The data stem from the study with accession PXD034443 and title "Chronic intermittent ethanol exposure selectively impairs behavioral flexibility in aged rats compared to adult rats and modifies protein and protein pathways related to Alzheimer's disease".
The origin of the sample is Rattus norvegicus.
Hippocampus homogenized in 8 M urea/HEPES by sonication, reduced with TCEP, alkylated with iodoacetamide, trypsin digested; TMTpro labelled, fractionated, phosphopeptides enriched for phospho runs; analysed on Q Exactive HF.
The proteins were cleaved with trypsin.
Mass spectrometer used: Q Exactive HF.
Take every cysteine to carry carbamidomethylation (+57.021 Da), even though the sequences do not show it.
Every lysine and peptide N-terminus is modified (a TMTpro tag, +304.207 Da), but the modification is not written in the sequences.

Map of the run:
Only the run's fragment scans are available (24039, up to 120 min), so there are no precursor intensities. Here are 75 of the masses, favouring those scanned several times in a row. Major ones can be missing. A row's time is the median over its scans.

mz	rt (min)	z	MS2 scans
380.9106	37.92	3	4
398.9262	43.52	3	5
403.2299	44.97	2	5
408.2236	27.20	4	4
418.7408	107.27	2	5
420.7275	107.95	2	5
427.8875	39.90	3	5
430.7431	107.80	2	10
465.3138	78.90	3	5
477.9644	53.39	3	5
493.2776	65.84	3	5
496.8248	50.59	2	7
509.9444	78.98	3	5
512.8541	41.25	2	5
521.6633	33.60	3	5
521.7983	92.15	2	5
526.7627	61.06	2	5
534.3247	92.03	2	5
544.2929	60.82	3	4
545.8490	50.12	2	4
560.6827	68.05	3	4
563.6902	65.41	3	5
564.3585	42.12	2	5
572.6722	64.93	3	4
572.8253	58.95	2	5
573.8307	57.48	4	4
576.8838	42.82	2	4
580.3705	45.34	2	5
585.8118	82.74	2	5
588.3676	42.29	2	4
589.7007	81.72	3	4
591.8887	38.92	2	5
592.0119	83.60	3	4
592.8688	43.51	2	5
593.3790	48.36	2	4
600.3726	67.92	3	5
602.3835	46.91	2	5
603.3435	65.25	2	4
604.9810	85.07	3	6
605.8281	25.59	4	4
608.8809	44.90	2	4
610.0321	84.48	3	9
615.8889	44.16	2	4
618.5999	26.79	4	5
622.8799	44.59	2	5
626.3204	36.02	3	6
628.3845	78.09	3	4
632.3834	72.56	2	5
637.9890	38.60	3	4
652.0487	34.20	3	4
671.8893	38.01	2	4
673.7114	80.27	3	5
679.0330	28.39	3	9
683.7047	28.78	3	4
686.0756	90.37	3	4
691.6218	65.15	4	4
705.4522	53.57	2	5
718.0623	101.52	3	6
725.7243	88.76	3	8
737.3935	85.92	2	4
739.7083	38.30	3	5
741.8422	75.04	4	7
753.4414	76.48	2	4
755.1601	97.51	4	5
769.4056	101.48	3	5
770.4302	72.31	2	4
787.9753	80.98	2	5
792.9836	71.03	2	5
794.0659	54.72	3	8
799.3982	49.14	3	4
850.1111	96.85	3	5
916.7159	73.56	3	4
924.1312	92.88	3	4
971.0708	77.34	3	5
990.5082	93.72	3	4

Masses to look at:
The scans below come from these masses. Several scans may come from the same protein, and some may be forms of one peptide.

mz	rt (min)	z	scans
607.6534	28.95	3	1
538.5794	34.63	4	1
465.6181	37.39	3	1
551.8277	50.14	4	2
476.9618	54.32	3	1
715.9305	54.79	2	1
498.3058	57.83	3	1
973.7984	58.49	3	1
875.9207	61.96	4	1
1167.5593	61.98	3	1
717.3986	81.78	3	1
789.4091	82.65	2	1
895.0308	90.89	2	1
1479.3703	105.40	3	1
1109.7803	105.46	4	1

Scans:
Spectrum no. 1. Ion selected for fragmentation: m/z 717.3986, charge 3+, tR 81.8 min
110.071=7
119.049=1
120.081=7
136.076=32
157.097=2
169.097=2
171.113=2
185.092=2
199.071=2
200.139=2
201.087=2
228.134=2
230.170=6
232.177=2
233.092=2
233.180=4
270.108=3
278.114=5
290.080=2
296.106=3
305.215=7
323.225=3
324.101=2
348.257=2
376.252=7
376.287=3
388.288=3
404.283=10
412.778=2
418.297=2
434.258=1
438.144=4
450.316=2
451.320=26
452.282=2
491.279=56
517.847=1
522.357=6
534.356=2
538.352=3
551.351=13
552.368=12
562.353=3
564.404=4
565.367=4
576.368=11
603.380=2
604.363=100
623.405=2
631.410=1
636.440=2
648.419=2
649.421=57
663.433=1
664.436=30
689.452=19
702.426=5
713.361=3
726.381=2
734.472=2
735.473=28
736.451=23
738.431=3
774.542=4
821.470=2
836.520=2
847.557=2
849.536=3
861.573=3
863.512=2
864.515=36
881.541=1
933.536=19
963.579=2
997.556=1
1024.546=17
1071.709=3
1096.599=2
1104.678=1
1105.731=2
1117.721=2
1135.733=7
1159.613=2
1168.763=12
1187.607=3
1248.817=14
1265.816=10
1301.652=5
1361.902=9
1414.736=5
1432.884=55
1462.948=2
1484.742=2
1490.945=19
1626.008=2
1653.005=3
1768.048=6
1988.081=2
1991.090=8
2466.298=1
Labelled peaks:
- 451.32: y1 +K
- 552.37: y2 +T
- 649.42: y3 +P
- 736.45: y4 +S
- 849.54: y5 +L
- 963.58: y6 +N
- 404.28: b1 +V
- 551.35: b2 +F
- 664.44: b3 +L
- 735.47: b4 +A
- 864.52: b5 +E
- 1024.55: b6 +C
- 1187.61: b7 +Y
- 1301.65: b8 +N
- 1414.74: b9 +L
- 534.36: y2-18
- 631.41: y3-18
- 1484.74: b10-17
- 376.29: a1
- 636.44: a3
- 836.52: a5
- 1159.61: a7
- 438.14: int(CYN)
- 120.08: immonium F
- 136.08: immonium Y
- 305.22: whole tag
Best hit: VFLAECYNLSPTK (0.99)

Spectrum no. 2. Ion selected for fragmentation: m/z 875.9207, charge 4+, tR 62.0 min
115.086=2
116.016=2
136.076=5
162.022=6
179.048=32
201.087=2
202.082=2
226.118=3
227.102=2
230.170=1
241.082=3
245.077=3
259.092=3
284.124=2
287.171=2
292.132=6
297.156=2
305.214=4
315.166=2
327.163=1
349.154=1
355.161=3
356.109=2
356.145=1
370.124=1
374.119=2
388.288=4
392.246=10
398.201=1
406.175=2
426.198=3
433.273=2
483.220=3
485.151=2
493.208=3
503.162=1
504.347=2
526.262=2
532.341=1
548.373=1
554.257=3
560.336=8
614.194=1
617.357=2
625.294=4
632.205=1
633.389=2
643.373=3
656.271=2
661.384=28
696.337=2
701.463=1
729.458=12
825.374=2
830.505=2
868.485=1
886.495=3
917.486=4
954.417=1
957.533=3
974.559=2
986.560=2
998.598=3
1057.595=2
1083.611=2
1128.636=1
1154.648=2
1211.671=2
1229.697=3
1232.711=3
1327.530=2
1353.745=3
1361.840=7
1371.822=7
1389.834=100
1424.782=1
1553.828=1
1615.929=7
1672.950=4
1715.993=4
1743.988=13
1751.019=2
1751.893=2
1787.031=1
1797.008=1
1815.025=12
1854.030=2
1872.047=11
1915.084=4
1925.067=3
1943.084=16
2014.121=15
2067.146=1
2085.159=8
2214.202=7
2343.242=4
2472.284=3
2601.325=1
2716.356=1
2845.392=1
Labelled peaks:
- 179.05: y1 +C
- 292.13: y2 +L
- 349.15: y3 +G
- 406.18: y4 +G
- 493.21: y5 +S
- 656.27: y6 +Y
- 392.25: b1 +S
- 560.34: b3 +PA
- 661.38: b4 +T
- 886.50: b6 +PQ
- 957.53: b7 +A
- 1389.83: b8 +K
- 1615.93: b10 +PE
- 1672.95: b11 +G
- 1743.99: b12 +A
- 1815.03: b13 +A
- 1872.05: b14 +G
- 1943.08: b15 +A
- 2014.12: b16 +A
- 2085.16: b17 +A
- 2214.20: b18 +E
- 2343.24: b19 +E
- 2472.28: b20 +E
- 2601.33: b21 +E
- 2716.36: b22 +D
- 2845.39: b23 +E
- 643.37: b4-18
- 868.49: b6-18
- 1371.82: b8-18
- 1797.01: b13-18
- 1854.03: b14-18
- 1925.07: b15-18
- 2067.15: b17-18
- 532.34: a3
- 633.39: a4
- 1361.84: a8
- 1715.99: a12
- 1787.03: a13
- 1915.08: a15
- 201.09: int(AE)
- 202.08: int(SGG)
- 226.12: int(PQ)
- 227.10: int(PE)
- 241.08: int(EE-18)
- 245.08: int(ED)
- 259.09: int(EE)
- 284.12: int(PEG)
- 297.16: int(PQA)
- 315.17: int(SGGL)
- 355.16: int(PEGA)
- 356.11: int(EED-18)
- 374.12: int(EED)
- 398.20: int(ATPQ)
- 426.20: int(PEGAA)
- 483.22: int(PEGAAG)
- 503.16: int(EEED)
- 504.35: int(AK)
- 729.46: int(PQAK)
- 136.08: immonium Y
- 305.21: whole tag
Best hit: SPATPQAKPEGAAGAAAEEEEDEYSGGLC (0.99)

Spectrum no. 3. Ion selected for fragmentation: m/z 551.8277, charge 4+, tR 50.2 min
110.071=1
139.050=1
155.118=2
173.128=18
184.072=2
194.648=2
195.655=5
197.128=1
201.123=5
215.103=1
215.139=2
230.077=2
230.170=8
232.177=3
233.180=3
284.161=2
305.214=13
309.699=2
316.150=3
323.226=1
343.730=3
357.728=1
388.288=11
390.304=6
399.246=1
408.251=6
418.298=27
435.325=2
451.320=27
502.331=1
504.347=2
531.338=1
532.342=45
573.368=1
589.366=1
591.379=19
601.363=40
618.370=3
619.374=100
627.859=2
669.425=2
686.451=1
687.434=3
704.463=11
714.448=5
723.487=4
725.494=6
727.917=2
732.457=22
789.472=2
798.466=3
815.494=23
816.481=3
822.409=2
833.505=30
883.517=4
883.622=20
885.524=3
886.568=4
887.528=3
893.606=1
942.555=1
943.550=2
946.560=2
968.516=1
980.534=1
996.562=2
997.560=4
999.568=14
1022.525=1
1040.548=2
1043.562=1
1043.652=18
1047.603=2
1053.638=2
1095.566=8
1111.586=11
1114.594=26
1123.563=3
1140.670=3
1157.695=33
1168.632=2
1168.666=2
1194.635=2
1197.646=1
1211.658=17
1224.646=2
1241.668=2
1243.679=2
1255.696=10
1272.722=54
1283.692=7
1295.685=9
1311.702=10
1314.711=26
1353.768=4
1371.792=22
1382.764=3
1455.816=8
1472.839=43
Labelled peaks:
- 451.32: y1 +K
- 883.62: y2 +K
- 1043.65: y3 +C
- 1157.70: y4 +N
- 1272.72: y5 +D
- 1371.79: y6 +V
- 1472.84: y7 +T
- 418.30: b1 +I
- 532.34: b2 +N
- 619.37: b3 +S
- 732.46: b4 +I
- 833.51: b5 +T
- 1047.60: b7 +VD
- 1140.67: y4-17
- 1255.70: y5-17
- 627.86: y5-18(2+)
- 1455.82: y7-17
- 727.92: y7-18(2+)
- 601.36: b3-18
- 714.45: b4-18
- 815.49: b5-18
- 816.48: b5-17
- 390.30: a1
- 504.35: a2
- 591.38: a3
- 704.46: a4
- 173.13: int(SI-28)
- 197.13: int(IT-18)
- 201.12: int(SI)
- 215.10: int(VD)
- 215.14: int(IT)
- 230.08: int(DN)
- 316.15: int(TVD)
- 822.41: int(DNCK)
- 305.21: whole tag
Best hit: INSITVDNCKK (0.99)

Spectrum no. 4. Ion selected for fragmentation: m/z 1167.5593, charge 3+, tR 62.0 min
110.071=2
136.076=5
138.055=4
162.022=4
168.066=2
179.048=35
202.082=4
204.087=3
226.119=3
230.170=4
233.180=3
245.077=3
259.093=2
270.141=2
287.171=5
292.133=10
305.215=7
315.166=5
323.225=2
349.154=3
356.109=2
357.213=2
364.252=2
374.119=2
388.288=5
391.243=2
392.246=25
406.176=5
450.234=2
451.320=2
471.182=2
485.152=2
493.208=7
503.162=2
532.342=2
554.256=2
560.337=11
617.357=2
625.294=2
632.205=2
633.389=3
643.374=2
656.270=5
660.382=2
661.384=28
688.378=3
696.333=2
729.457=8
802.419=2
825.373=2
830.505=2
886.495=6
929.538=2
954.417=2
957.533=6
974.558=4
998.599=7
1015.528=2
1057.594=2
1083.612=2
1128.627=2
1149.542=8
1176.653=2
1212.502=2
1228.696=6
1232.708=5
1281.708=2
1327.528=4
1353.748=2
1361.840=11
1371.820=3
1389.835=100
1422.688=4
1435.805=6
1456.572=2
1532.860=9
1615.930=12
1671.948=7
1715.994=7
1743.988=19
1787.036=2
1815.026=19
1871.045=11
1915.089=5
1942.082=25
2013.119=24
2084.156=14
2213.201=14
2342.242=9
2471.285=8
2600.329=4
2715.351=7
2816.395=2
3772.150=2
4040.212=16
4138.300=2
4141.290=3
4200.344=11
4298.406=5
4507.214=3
The same neutral mass as scan 2, at another charge and at about the same time. Recurring here: scan 2's b12, b13, y1, y2, y3, y4, y5 and y6.
Labelled peaks:
- 179.05: y1 +C
- 292.13: y2 +L
- 349.15: y3 +G
- 406.18: y4 +G
- 493.21: y5 +S
- 656.27: y6 +Y
- 392.25: b1 +S
- 560.34: b3 +PA
- 661.38: b4 +T
- 886.50: b6 +PQ
- 957.53: b7 +A
- 1389.84: b8 +K
- 1615.93: b10 +PE
- 1743.99: b12 +GA
- 1815.03: b13 +A
- 643.37: b4-18
- 1371.82: b8-18
- 364.25: a1
- 532.34: a3
- 633.39: a4
- 929.54: a7
- 1361.84: a8
- 1715.99: a12
- 1787.04: a13
- 202.08: int(SGG)
- 226.12: int(PQ)
- 245.08: int(ED)
- 259.09: int(EE)
- 315.17: int(SGGL)
- 356.11: int(EED-18)
- 374.12: int(EED)
- 503.16: int(EEED)
- 729.46: int(PQAK)
- 136.08: immonium Y
- 305.22: whole tag
Best hit: SPATPQAKPEGAAGAAAEEEEDEYSGGLC (0.99)

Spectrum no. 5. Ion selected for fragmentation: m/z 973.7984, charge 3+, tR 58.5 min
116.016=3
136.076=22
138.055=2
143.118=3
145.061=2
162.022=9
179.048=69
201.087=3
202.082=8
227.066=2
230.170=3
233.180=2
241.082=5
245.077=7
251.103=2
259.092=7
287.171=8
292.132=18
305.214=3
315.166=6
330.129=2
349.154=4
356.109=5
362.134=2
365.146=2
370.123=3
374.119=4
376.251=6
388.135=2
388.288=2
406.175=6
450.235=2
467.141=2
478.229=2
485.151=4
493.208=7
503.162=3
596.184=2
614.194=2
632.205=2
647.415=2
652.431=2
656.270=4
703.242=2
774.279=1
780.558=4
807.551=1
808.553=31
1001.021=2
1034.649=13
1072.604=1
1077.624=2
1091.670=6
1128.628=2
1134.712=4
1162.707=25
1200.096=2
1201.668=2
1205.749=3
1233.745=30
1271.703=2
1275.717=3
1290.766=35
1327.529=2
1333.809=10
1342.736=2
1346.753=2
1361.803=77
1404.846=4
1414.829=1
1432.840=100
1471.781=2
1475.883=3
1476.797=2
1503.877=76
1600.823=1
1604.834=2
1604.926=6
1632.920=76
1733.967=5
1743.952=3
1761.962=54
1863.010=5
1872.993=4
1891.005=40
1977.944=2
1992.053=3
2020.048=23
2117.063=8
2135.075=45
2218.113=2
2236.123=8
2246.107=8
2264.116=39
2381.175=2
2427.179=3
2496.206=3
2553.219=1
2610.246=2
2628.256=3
Relative to scan 2, this peptide measures about 581.28 Da lighter. Shared peaks include that scan's y1, y2, y3, y4, y5 and y6. Shifted by that mass: that scan's b7 to 376.25 (b1 here), b8 to 808.55 (b2 here), b10 to 1034.65 (b4 here), b11 to 1091.67 (b5 here), b12 to 1162.71 (b6 here).
Labelled peaks:
- 179.05: y1 +C
- 292.13: y2 +L
- 349.15: y3 +G
- 406.18: y4 +G
- 493.21: y5 +S
- 656.27: y6 +Y
- 376.25: b1 +A
- 808.55: b2 +K
- 1034.65: b4 +PE
- 1091.67: b5 +G
- 1162.71: b6 +A
- 1233.75: b7 +A
- 1290.77: b8 +G
- 1361.80: b9 +A
- 1432.84: b10 +A
- 1503.88: b11 +A
- 1632.92: b12 +E
- 1761.96: b13 +E
- 1891.01: b14 +E
- 2020.05: b15 +E
- 2135.08: b16 +D
- 2264.12: b17 +E
- 2427.18: b18 +Y
- 2628.26: b21 +SGG
- 1414.83: b10-18
- 1743.95: b13-18
- 1872.99: b14-18
- 2117.06: b16-18
- 2246.11: b17-18
- 2496.21: b19-18
- 2553.22: b20-18
- 2610.25: b21-18
- 780.56: a2
- 1134.71: a6
- 1205.75: a7
- 1333.81: a9
- 1404.85: a10
- 1475.88: a11
- 1604.93: a12
- 1733.97: a13
- 1863.01: a14
- 1992.05: a15
- 2236.12: a17
- 145.06: int(SG)
- 201.09: int(AE)
- 202.08: int(SGG)
- 227.07: int(ED-18)
- 241.08: int(EE-18)
- 245.08: int(ED)
- 251.10: int(YS)
- 259.09: int(EE)
- 315.17: int(SGGL)
- 330.13: int(AEE)
- 356.11: int(EED-18)
- 365.15: int(YSGG)
- 370.12: int(EEE-18)
- 374.12: int(EED)
- 388.14: int(EEE)
- 503.16: int(EEED)
- 136.08: immonium Y
- 305.21: whole tag
Best hit: AKPEGAAGAAAEEEEDEYSGGLC (0.99)

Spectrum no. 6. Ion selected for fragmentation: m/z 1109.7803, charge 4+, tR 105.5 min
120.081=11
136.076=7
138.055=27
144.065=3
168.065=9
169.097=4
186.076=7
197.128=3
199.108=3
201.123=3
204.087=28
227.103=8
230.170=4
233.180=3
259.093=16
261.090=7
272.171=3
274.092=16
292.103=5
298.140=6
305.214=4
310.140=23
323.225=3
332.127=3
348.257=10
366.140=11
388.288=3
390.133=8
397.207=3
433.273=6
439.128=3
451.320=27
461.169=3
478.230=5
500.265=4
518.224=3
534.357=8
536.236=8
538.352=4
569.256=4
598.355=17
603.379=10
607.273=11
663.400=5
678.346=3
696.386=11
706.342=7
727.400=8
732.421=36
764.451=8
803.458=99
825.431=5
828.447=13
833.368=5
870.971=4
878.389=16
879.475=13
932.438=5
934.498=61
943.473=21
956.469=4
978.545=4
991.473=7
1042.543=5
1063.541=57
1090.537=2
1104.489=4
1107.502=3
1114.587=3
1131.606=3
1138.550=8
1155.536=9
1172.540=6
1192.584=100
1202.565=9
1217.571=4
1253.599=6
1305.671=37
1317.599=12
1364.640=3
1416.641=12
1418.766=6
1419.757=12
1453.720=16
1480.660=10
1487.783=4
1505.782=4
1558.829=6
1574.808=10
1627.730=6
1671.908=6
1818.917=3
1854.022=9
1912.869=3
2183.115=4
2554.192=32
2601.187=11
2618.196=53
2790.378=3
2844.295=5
Labelled peaks:
- 451.32: y1 +K
- 598.36: y2 +M[Oxidation]
- 727.40: y3 +E
- 828.45: y4 +T
- 943.47: y5 +D
- 1042.54: y6 +V
- 1202.57: y7 +C
- 1317.60: y8 +D
- 1480.66: y9 +Y
- 1627.73: y10 +F
- 1912.87: y13 +GDL
- 2618.20: y20
- 2844.30: y22 +PE
- 433.27: b1 +Q
- 603.38: b3 +GL
- 732.42: b4 +E
- 803.46: b5 +A
- 934.50: b6 +M
- 1063.54: b7 +E
- 1192.58: b8 +E
- 1305.67: b9 +I
- 1418.77: b10 +L
- 1505.78: b11 +S
- 1818.92: b14 +SPE
- 534.36: y2-64
- 663.40: y3-64
- 764.45: y4-64
- 879.48: y5-64
- 978.55: y6-64
- 1253.60: y8-64
- 2554.19: y20-64
- 2601.19: y20-17
- 1487.78: b11-18
- 1574.81: b12-18
- 169.10: int(PA)
- 199.11: int(PE-28)
- 201.12: int(LS)
- 227.10: int(PE)
- 259.09: int(EE)
- 261.09: int(ME)
- 298.14: int(PAE)
- 310.14: int(PPD)
- 332.13: int(EAM)
- 390.13: int(MEE)
- 397.21: int(PAEV)
- 439.13: int(YDC)
- 461.17: int(EAME)
- 478.23: int(PPDPA)
- 536.24: int(PEPPD)
- 569.26: int(PAEVGD)
- 607.27: int(PPDPAE)
- 120.08: immonium F
- 136.08: immonium Y
- 305.21: whole tag
Best hit: QGLEAMEEILSSPEPPDPAEVGDLFYDCVDTEM[Oxidation]K (0.99)

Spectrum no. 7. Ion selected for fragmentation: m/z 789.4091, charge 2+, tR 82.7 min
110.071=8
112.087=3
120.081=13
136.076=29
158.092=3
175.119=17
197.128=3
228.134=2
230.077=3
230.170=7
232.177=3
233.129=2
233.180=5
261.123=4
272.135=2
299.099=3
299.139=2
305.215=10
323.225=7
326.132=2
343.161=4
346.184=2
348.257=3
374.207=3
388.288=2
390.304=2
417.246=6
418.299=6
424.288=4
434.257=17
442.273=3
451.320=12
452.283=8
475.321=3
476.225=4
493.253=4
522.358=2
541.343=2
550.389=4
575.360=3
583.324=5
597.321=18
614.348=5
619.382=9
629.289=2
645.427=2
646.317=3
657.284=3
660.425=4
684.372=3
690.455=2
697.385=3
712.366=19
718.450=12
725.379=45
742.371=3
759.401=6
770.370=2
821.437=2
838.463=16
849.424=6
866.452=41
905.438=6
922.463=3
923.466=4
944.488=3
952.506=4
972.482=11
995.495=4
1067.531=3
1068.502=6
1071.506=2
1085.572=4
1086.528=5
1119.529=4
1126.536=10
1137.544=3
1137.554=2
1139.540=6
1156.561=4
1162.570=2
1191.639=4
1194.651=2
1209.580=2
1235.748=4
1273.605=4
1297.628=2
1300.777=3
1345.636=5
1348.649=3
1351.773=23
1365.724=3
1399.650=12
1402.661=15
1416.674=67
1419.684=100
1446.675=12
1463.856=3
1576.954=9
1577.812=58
Labelled peaks:
- 175.12: y1 +R
- 346.18: y3 +GN
- 493.25: y4 +F
- 866.45: y7 +PYI
- 995.50: y8 +E
- 1126.54: y9 +M
- 452.28: b1 +F
- 583.32: b2 +M
- 712.37: b3 +E
- 972.48: b5 +PY
- 1085.57: b6 +I
- 158.09: y1-17
- 272.14: y2-17
- 476.23: y4-17
- 849.42: y7-17
- 424.29: a1
- 684.37: a3
- 944.49: a5
- 1577.81: prec
- 374.21: int(PYI)
- 112.09: immonium R-17
- 120.08: immonium F
- 136.08: immonium Y
- 305.22: whole tag
Best hit: FMEPYIFGNR (0.99)

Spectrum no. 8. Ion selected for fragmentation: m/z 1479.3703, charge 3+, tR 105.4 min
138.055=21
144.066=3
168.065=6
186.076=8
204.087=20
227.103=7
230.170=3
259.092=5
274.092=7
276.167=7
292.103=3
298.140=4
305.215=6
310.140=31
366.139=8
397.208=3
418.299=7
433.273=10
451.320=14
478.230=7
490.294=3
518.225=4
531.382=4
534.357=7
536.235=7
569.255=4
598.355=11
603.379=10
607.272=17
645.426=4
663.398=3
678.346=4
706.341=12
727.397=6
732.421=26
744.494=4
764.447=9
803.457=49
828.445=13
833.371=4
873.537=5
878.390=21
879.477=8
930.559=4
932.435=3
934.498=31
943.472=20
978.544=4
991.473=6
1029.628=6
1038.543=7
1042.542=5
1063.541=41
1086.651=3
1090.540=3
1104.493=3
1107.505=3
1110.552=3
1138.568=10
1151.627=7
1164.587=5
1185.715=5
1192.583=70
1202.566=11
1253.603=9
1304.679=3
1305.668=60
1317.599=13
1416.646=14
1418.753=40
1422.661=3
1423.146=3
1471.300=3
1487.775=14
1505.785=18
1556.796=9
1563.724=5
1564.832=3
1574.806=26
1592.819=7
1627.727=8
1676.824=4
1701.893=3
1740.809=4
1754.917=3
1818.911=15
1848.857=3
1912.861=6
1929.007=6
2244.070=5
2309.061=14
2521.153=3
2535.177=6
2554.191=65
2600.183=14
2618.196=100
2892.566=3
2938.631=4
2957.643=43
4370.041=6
Same neutral mass as scan 6, in a different charge state and at about the same time. Recurring here: scan 6's y4, y5, y6, y7, y8, y10, y13 and y20.
Labelled peaks:
- 451.32: y1 +K
- 598.36: y2 +M[Oxidation]
- 727.40: y3 +E
- 828.45: y4 +T
- 943.47: y5 +D
- 1042.54: y6 +V
- 1202.57: y7 +C
- 1317.60: y8 +D
- 1627.73: y10 +FY
- 1740.81: y11 +L
- 1912.86: y13 +GD
- 2309.06: y17
- 2521.15: y19 +PD
- 2618.20: y20 +P
- 1422.66: y22(2+) +PE
- 433.27: b1 +Q
- 490.29: b2 +G
- 603.38: b3 +L
- 732.42: b4 +E
- 803.46: b5 +A
- 934.50: b6 +M
- 1063.54: b7 +E
- 1192.58: b8 +E
- 1305.67: b9 +I
- 1418.75: b10 +L
- 1505.79: b11 +S
- 1592.82: b12 +S
- 1818.91: b14 +PE
- 534.36: y2-64
- 663.40: y3-64
- 764.45: y4-64
- 879.48: y5-64
- 978.54: y6-64
- 1138.57: y7-64
- 1253.60: y8-64
- 1563.72: y10-64
- 1676.82: y11-64
- 1848.86: y13-64
- 2554.19: y20-64
- 2600.18: y20-18
- 1487.78: b11-18
- 1574.81: b12-18
- 1164.59: a8
- 227.10: int(PE)
- 259.09: int(EE)
- 298.14: int(PAE)
- 310.14: int(PPD)
- 397.21: int(PAEV)
- 478.23: int(PPDPA)
- 536.24: int(PEPPD)
- 569.26: int(PAEVGD)
- 607.27: int(PPDPAE)
- 305.22: whole tag
Best hit: QGLEAMEEILSSPEPPDPAEVGDLFYDCVDTEM[Oxidation]K (0.99)

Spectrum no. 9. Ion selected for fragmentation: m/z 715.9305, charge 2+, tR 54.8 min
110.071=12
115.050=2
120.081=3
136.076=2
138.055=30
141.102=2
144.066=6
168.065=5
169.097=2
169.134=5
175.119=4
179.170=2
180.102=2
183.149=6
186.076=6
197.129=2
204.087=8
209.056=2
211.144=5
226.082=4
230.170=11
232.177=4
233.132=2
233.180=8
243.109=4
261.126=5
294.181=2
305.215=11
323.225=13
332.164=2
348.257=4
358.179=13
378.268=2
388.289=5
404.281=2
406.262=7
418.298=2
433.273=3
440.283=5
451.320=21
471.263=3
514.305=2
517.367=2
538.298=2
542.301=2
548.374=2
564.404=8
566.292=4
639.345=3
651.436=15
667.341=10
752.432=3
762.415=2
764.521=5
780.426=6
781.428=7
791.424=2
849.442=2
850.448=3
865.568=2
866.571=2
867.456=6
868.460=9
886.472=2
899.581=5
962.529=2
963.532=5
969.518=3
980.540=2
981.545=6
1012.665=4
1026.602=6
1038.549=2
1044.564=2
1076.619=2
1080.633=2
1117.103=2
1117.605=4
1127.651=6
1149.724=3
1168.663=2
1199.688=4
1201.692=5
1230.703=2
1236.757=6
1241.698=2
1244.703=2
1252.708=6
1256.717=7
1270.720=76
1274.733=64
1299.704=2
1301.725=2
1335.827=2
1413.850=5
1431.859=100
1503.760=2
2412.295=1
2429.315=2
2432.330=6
Labelled peaks:
- 451.32: y1 +K
- 564.40: y2 +L
- 651.44: y3 +S
- 764.52: y4 +L
- 865.57: y5 +T
- 406.26: b1 +T
- 566.29: b2 +C
- 667.34: b3 +T
- 780.43: b4 +L
- 867.46: b5 +S
- 980.54: b6 +L
- 762.42: b4-18
- 849.44: b5-18
- 962.53: b6-18
- 378.27: a1
- 538.30: a2
- 639.35: a3
- 752.43: a4
- 305.22: whole tag
Best hit: TCTLSLK (0.90)

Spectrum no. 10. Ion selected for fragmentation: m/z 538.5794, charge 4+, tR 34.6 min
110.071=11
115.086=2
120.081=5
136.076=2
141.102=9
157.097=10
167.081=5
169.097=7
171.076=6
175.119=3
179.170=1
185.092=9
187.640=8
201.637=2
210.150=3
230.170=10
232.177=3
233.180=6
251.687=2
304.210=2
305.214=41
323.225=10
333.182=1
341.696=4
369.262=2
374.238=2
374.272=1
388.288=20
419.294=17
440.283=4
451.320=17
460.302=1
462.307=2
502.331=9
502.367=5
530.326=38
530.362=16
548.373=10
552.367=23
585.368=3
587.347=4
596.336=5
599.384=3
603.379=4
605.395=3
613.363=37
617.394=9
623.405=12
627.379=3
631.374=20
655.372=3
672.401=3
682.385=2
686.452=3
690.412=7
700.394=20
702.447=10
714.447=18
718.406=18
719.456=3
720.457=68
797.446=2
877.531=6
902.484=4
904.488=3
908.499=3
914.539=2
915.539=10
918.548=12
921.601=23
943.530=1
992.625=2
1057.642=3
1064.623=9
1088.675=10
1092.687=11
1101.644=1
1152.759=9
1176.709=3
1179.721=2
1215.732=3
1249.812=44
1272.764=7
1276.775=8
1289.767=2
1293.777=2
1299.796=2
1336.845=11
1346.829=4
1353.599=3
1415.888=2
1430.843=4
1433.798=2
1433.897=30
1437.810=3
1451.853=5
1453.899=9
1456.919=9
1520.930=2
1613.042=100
Labelled peaks:
- 451.32: y1 +K
- 552.37: y2 +T
- 623.41: y3 +A
- 720.46: y4 +P
- 1152.76: y5 +K
- 1249.81: y6 +P
- 1336.85: y7 +S
- 1433.90: y8 +P
- 1520.93: y9 +S
- 530.33: b2 +PQ
- 631.37: b3 +T
- 718.41: b4 +S
- 902.48: b6 +PS
- 605.40: y3-18
- 702.45: y4-18
- 1415.89: y8-18
- 613.36: b3-18
- 700.39: b4-18
- 797.45: b5-18
- 374.27: a1
- 502.33: a2
- 603.38: a3
- 690.41: a4
- 141.10: int(PA-28)
- 157.10: int(SP-28)
- 167.08: int(SP-18)
- 169.10: int(PA)
- 185.09: int(SP)
- 502.37: int(PK-28)
- 530.36: int(PK)
- 599.38: int(SPK-18)
- 617.39: int(SPK)
- 714.45: int(PSPK)
- 305.21: whole tag
Best hit: PQTSPSPKPATK (0.99)

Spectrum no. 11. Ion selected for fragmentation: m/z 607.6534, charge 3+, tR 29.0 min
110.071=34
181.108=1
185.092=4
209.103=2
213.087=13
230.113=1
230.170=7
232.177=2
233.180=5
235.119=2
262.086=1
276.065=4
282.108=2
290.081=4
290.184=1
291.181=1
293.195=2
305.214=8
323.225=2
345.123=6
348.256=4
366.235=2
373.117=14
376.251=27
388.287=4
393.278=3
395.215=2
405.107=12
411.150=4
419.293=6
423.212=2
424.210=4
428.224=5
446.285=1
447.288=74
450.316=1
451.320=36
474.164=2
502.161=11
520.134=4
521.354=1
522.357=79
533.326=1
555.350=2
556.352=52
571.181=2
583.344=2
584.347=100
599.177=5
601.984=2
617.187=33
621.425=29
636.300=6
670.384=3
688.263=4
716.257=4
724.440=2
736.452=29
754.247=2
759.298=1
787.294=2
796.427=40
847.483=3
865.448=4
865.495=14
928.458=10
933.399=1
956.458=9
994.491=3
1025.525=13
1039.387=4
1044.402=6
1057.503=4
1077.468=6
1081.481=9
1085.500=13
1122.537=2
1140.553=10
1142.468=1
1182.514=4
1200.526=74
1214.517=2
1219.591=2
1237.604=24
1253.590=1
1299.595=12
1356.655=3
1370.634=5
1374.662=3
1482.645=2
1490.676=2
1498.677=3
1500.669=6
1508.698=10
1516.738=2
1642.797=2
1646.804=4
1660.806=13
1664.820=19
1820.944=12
Labelled peaks:
- 451.32: y1 +K
- 522.36: y2 +A
- 621.43: y3 +V
- 736.45: y4 +D
- 865.50: y5 +E
- 1025.53: y6 +C
- 1140.55: y7 +D
- 1237.60: y8 +P
- 1374.66: y9 +H
- 376.25: b1 +A
- 447.29: b2 +A
- 584.35: b3 +H
- 796.43: b5 +PD
- 956.46: b6 +C
- 1085.50: b7 +E
- 1200.53: b8 +D
- 1299.60: b9 +V
- 1370.63: b10 +A
- 847.48: y5-18
- 1122.54: y7-18
- 1219.59: y8-18
- 1356.66: y9-18
- 1182.51: b8-18
- 348.26: a1
- 419.29: a2
- 556.35: a3
- 928.46: a6
- 1057.50: a7
- 601.98: prec-17(3+)
- 1820.94: prec
- 181.11: int(AH-28)
- 185.09: int(PD-28)
- 209.10: int(AH)
- 213.09: int(PD)
- 235.12: int(HP)
- 262.09: int(CE-28)
- 276.07: int(DC)
- 290.08: int(CE)
- 373.12: int(PDC)
- 405.11: int(DCE)
- 502.16: int(PDCE)
- 520.13: int(DCED)
- 617.19: int(PDCED)
- 716.26: int(PDCEDV)
- 110.07: immonium H
- 305.21: whole tag
Best hit: AAHPDCEDVAK (0.99)

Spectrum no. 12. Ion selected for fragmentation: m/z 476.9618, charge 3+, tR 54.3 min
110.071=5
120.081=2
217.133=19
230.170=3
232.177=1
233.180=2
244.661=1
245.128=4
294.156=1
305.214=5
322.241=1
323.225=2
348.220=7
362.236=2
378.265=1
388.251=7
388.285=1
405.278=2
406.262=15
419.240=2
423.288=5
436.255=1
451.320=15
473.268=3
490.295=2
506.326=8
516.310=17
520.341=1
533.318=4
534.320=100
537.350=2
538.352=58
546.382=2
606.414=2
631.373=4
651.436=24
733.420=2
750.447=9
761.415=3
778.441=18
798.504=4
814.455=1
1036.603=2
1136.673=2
Labelled peaks:
- 451.32: y1 +K
- 538.35: y2 +S
- 651.44: y3 +I
- 798.50: y4 +F
- 406.26: b1 +T
- 534.32: b2 +Q
- 631.37: b3 +P
- 778.44: b4 +F
- 520.34: y2-18
- 516.31: b2-18
- 761.42: b4-17
- 378.27: a1
- 506.33: a2
- 750.45: a4
- 217.13: int(PF-28)
- 245.13: int(PF)
- 120.08: immonium F
- 305.21: whole tag
Best hit: TQPFISK (0.99)

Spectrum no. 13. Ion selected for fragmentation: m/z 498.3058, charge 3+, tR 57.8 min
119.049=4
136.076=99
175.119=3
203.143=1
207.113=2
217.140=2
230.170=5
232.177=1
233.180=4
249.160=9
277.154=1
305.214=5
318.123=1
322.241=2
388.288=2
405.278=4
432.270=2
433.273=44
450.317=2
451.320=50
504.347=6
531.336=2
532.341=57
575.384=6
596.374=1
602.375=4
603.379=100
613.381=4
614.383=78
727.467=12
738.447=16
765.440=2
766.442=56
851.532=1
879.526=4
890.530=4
Labelled peaks:
- 451.32: y1 +K
- 614.38: y2 +Y
- 727.47: y3 +I
- 890.53: y4 +Y
- 433.27: b1 +Q
- 532.34: b2 +V
- 603.38: b3 +A
- 766.44: b4 +Y
- 879.53: b5 +I
- 596.37: y2-18
- 405.28: a1
- 504.35: a2
- 575.38: a3
- 738.45: a4
- 851.53: a5
- 249.16: int(YI-28)
- 277.15: int(YI)
- 136.08: immonium Y
- 305.21: whole tag
Best hit: QVAYIYK (0.99)

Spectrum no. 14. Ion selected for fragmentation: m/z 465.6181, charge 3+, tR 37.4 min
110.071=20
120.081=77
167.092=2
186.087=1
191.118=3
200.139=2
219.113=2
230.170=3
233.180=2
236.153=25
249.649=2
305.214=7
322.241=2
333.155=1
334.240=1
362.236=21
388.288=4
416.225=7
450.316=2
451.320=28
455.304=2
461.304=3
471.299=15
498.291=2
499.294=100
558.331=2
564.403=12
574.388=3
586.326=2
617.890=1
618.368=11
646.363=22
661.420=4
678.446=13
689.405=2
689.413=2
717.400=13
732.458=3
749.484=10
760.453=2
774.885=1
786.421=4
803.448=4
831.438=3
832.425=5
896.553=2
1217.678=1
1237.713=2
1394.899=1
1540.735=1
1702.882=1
Labelled peaks:
- 451.32: y1 +K
- 564.40: y2 +L
- 678.45: y3 +N
- 749.48: y4 +A
- 896.55: y5 +F
- 362.24: b1 +G
- 499.29: b2 +H
- 646.36: b3 +F
- 717.40: b4 +A
- 831.44: b5 +N
- 416.23: b5(2+)
- 661.42: y3-17
- 732.46: y4-17
- 334.24: a1
- 471.30: a2
- 618.37: a3
- 689.41: a4
- 803.45: a5
- 186.09: int(AN)
- 191.12: int(FA-28)
- 219.11: int(FA)
- 333.16: int(FAN)
- 110.07: immonium H
- 120.08: immonium F
- 305.21: whole tag
Best hit: GHFANLK (0.99)

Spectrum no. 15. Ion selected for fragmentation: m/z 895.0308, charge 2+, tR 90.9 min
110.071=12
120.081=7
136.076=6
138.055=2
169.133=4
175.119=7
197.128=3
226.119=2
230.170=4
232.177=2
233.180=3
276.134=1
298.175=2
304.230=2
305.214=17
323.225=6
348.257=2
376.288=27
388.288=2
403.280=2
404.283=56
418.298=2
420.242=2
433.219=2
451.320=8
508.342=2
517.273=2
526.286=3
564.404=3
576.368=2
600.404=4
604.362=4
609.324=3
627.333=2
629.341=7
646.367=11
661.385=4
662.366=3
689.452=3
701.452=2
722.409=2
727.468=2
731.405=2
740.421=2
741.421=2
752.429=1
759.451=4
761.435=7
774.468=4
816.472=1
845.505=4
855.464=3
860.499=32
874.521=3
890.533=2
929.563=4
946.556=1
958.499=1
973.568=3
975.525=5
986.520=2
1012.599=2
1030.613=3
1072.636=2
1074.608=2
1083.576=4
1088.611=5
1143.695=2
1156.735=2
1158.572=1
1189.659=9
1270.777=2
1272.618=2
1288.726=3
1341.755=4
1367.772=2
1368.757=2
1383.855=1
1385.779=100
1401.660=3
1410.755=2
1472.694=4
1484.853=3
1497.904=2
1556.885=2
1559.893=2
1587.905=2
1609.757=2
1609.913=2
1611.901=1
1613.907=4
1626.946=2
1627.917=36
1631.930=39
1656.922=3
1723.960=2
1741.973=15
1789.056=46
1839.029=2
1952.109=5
Labelled peaks:
- 175.12: y1 +R
- 646.37: y5
- 759.45: y6 +I
- 860.50: y7 +T
- 975.53: y8 +D
- 1088.61: y9 +L
- 1189.66: y10 +T
- 1288.73: y11 +V
- 1385.78: y12 +P
- 404.28: b1 +V
- 600.40: b3 +PV
- 701.45: b4 +T
- 929.56: b6 +LD
- 1030.61: b7 +T
- 1143.70: b8 +I
- 433.22: y3-17
- 629.34: y5-17
- 958.50: y8-17
- 1367.77: y12-18
- 1368.76: y12-17
- 1012.60: b7-18
- 376.29: a1
- 1789.06: prec
- 169.13: int(PV-28)
- 197.13: int(PV)
- 276.13: int(FQ)
- 298.18: int(PVT)
- 526.29: int(PVTLD)
- 627.33: int(PVTLDT)
- 120.08: immonium F
- 305.21: whole tag
Best hit: VPVTLDTIPVFQR (0.99)

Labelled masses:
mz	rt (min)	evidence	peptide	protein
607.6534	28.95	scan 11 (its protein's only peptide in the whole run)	AAHPDCEDVAK	Armc6 (rests on one peptide)
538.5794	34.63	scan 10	PQTSPSPKPATK	Cap1
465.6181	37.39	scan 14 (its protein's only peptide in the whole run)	GHFANLK	Trappc9 (rests on one peptide)
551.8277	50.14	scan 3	INSITVDNCKK	Cap1
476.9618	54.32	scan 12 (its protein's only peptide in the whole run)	TQPFISK	Srp54 (rests on one peptide)
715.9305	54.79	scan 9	TCTLSLK	Ganc
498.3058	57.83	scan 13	QVAYIYK	Cap1
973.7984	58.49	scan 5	AKPEGAAGAAAEEEEDEYSGGLC	Napg
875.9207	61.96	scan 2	SPATPQAKPEGAAGAAAEEEEDEYSGGLC	Napg
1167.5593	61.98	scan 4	SPATPQAKPEGAAGAAAEEEEDEYSGGLC	Napg
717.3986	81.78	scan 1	VFLAECYNLSPTK	Ntrk3
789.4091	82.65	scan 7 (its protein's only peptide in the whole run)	FMEPYIFGNR	Mrps2 (rests on one peptide)
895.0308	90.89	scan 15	VPVTLDTIPVFQR	Ganc
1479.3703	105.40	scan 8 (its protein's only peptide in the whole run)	QGLEAMEEILSSPEPPDPAEVGDLFYDCVDTEM[Oxidation]K	Scrn1 (rests on one peptide)
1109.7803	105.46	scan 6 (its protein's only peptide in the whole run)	QGLEAMEEILSSPEPPDPAEVGDLFYDCVDTEM[Oxidation]K	Scrn1 (rests on one peptide)

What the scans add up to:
- Scans 2, 4 and 5: 2 peptides of Gamma-soluble NSF attachment protein (Napg, A6IXL2). These scans cover residues 284-312 of its 312 residues.
- Scans 3, 10 and 13: 3 peptides of Adenylyl cyclase-associated protein 1 (Cap1, Q08163). These scans cover residues 304-315, 348-354 and 366-376 of its 474 residues.
- Scans 9 and 15: 2 peptides of Glucosidase, alpha; neutral C (Ganc, D4A7G5). These scans cover residues 761-773 and 892-898 of its 913 residues.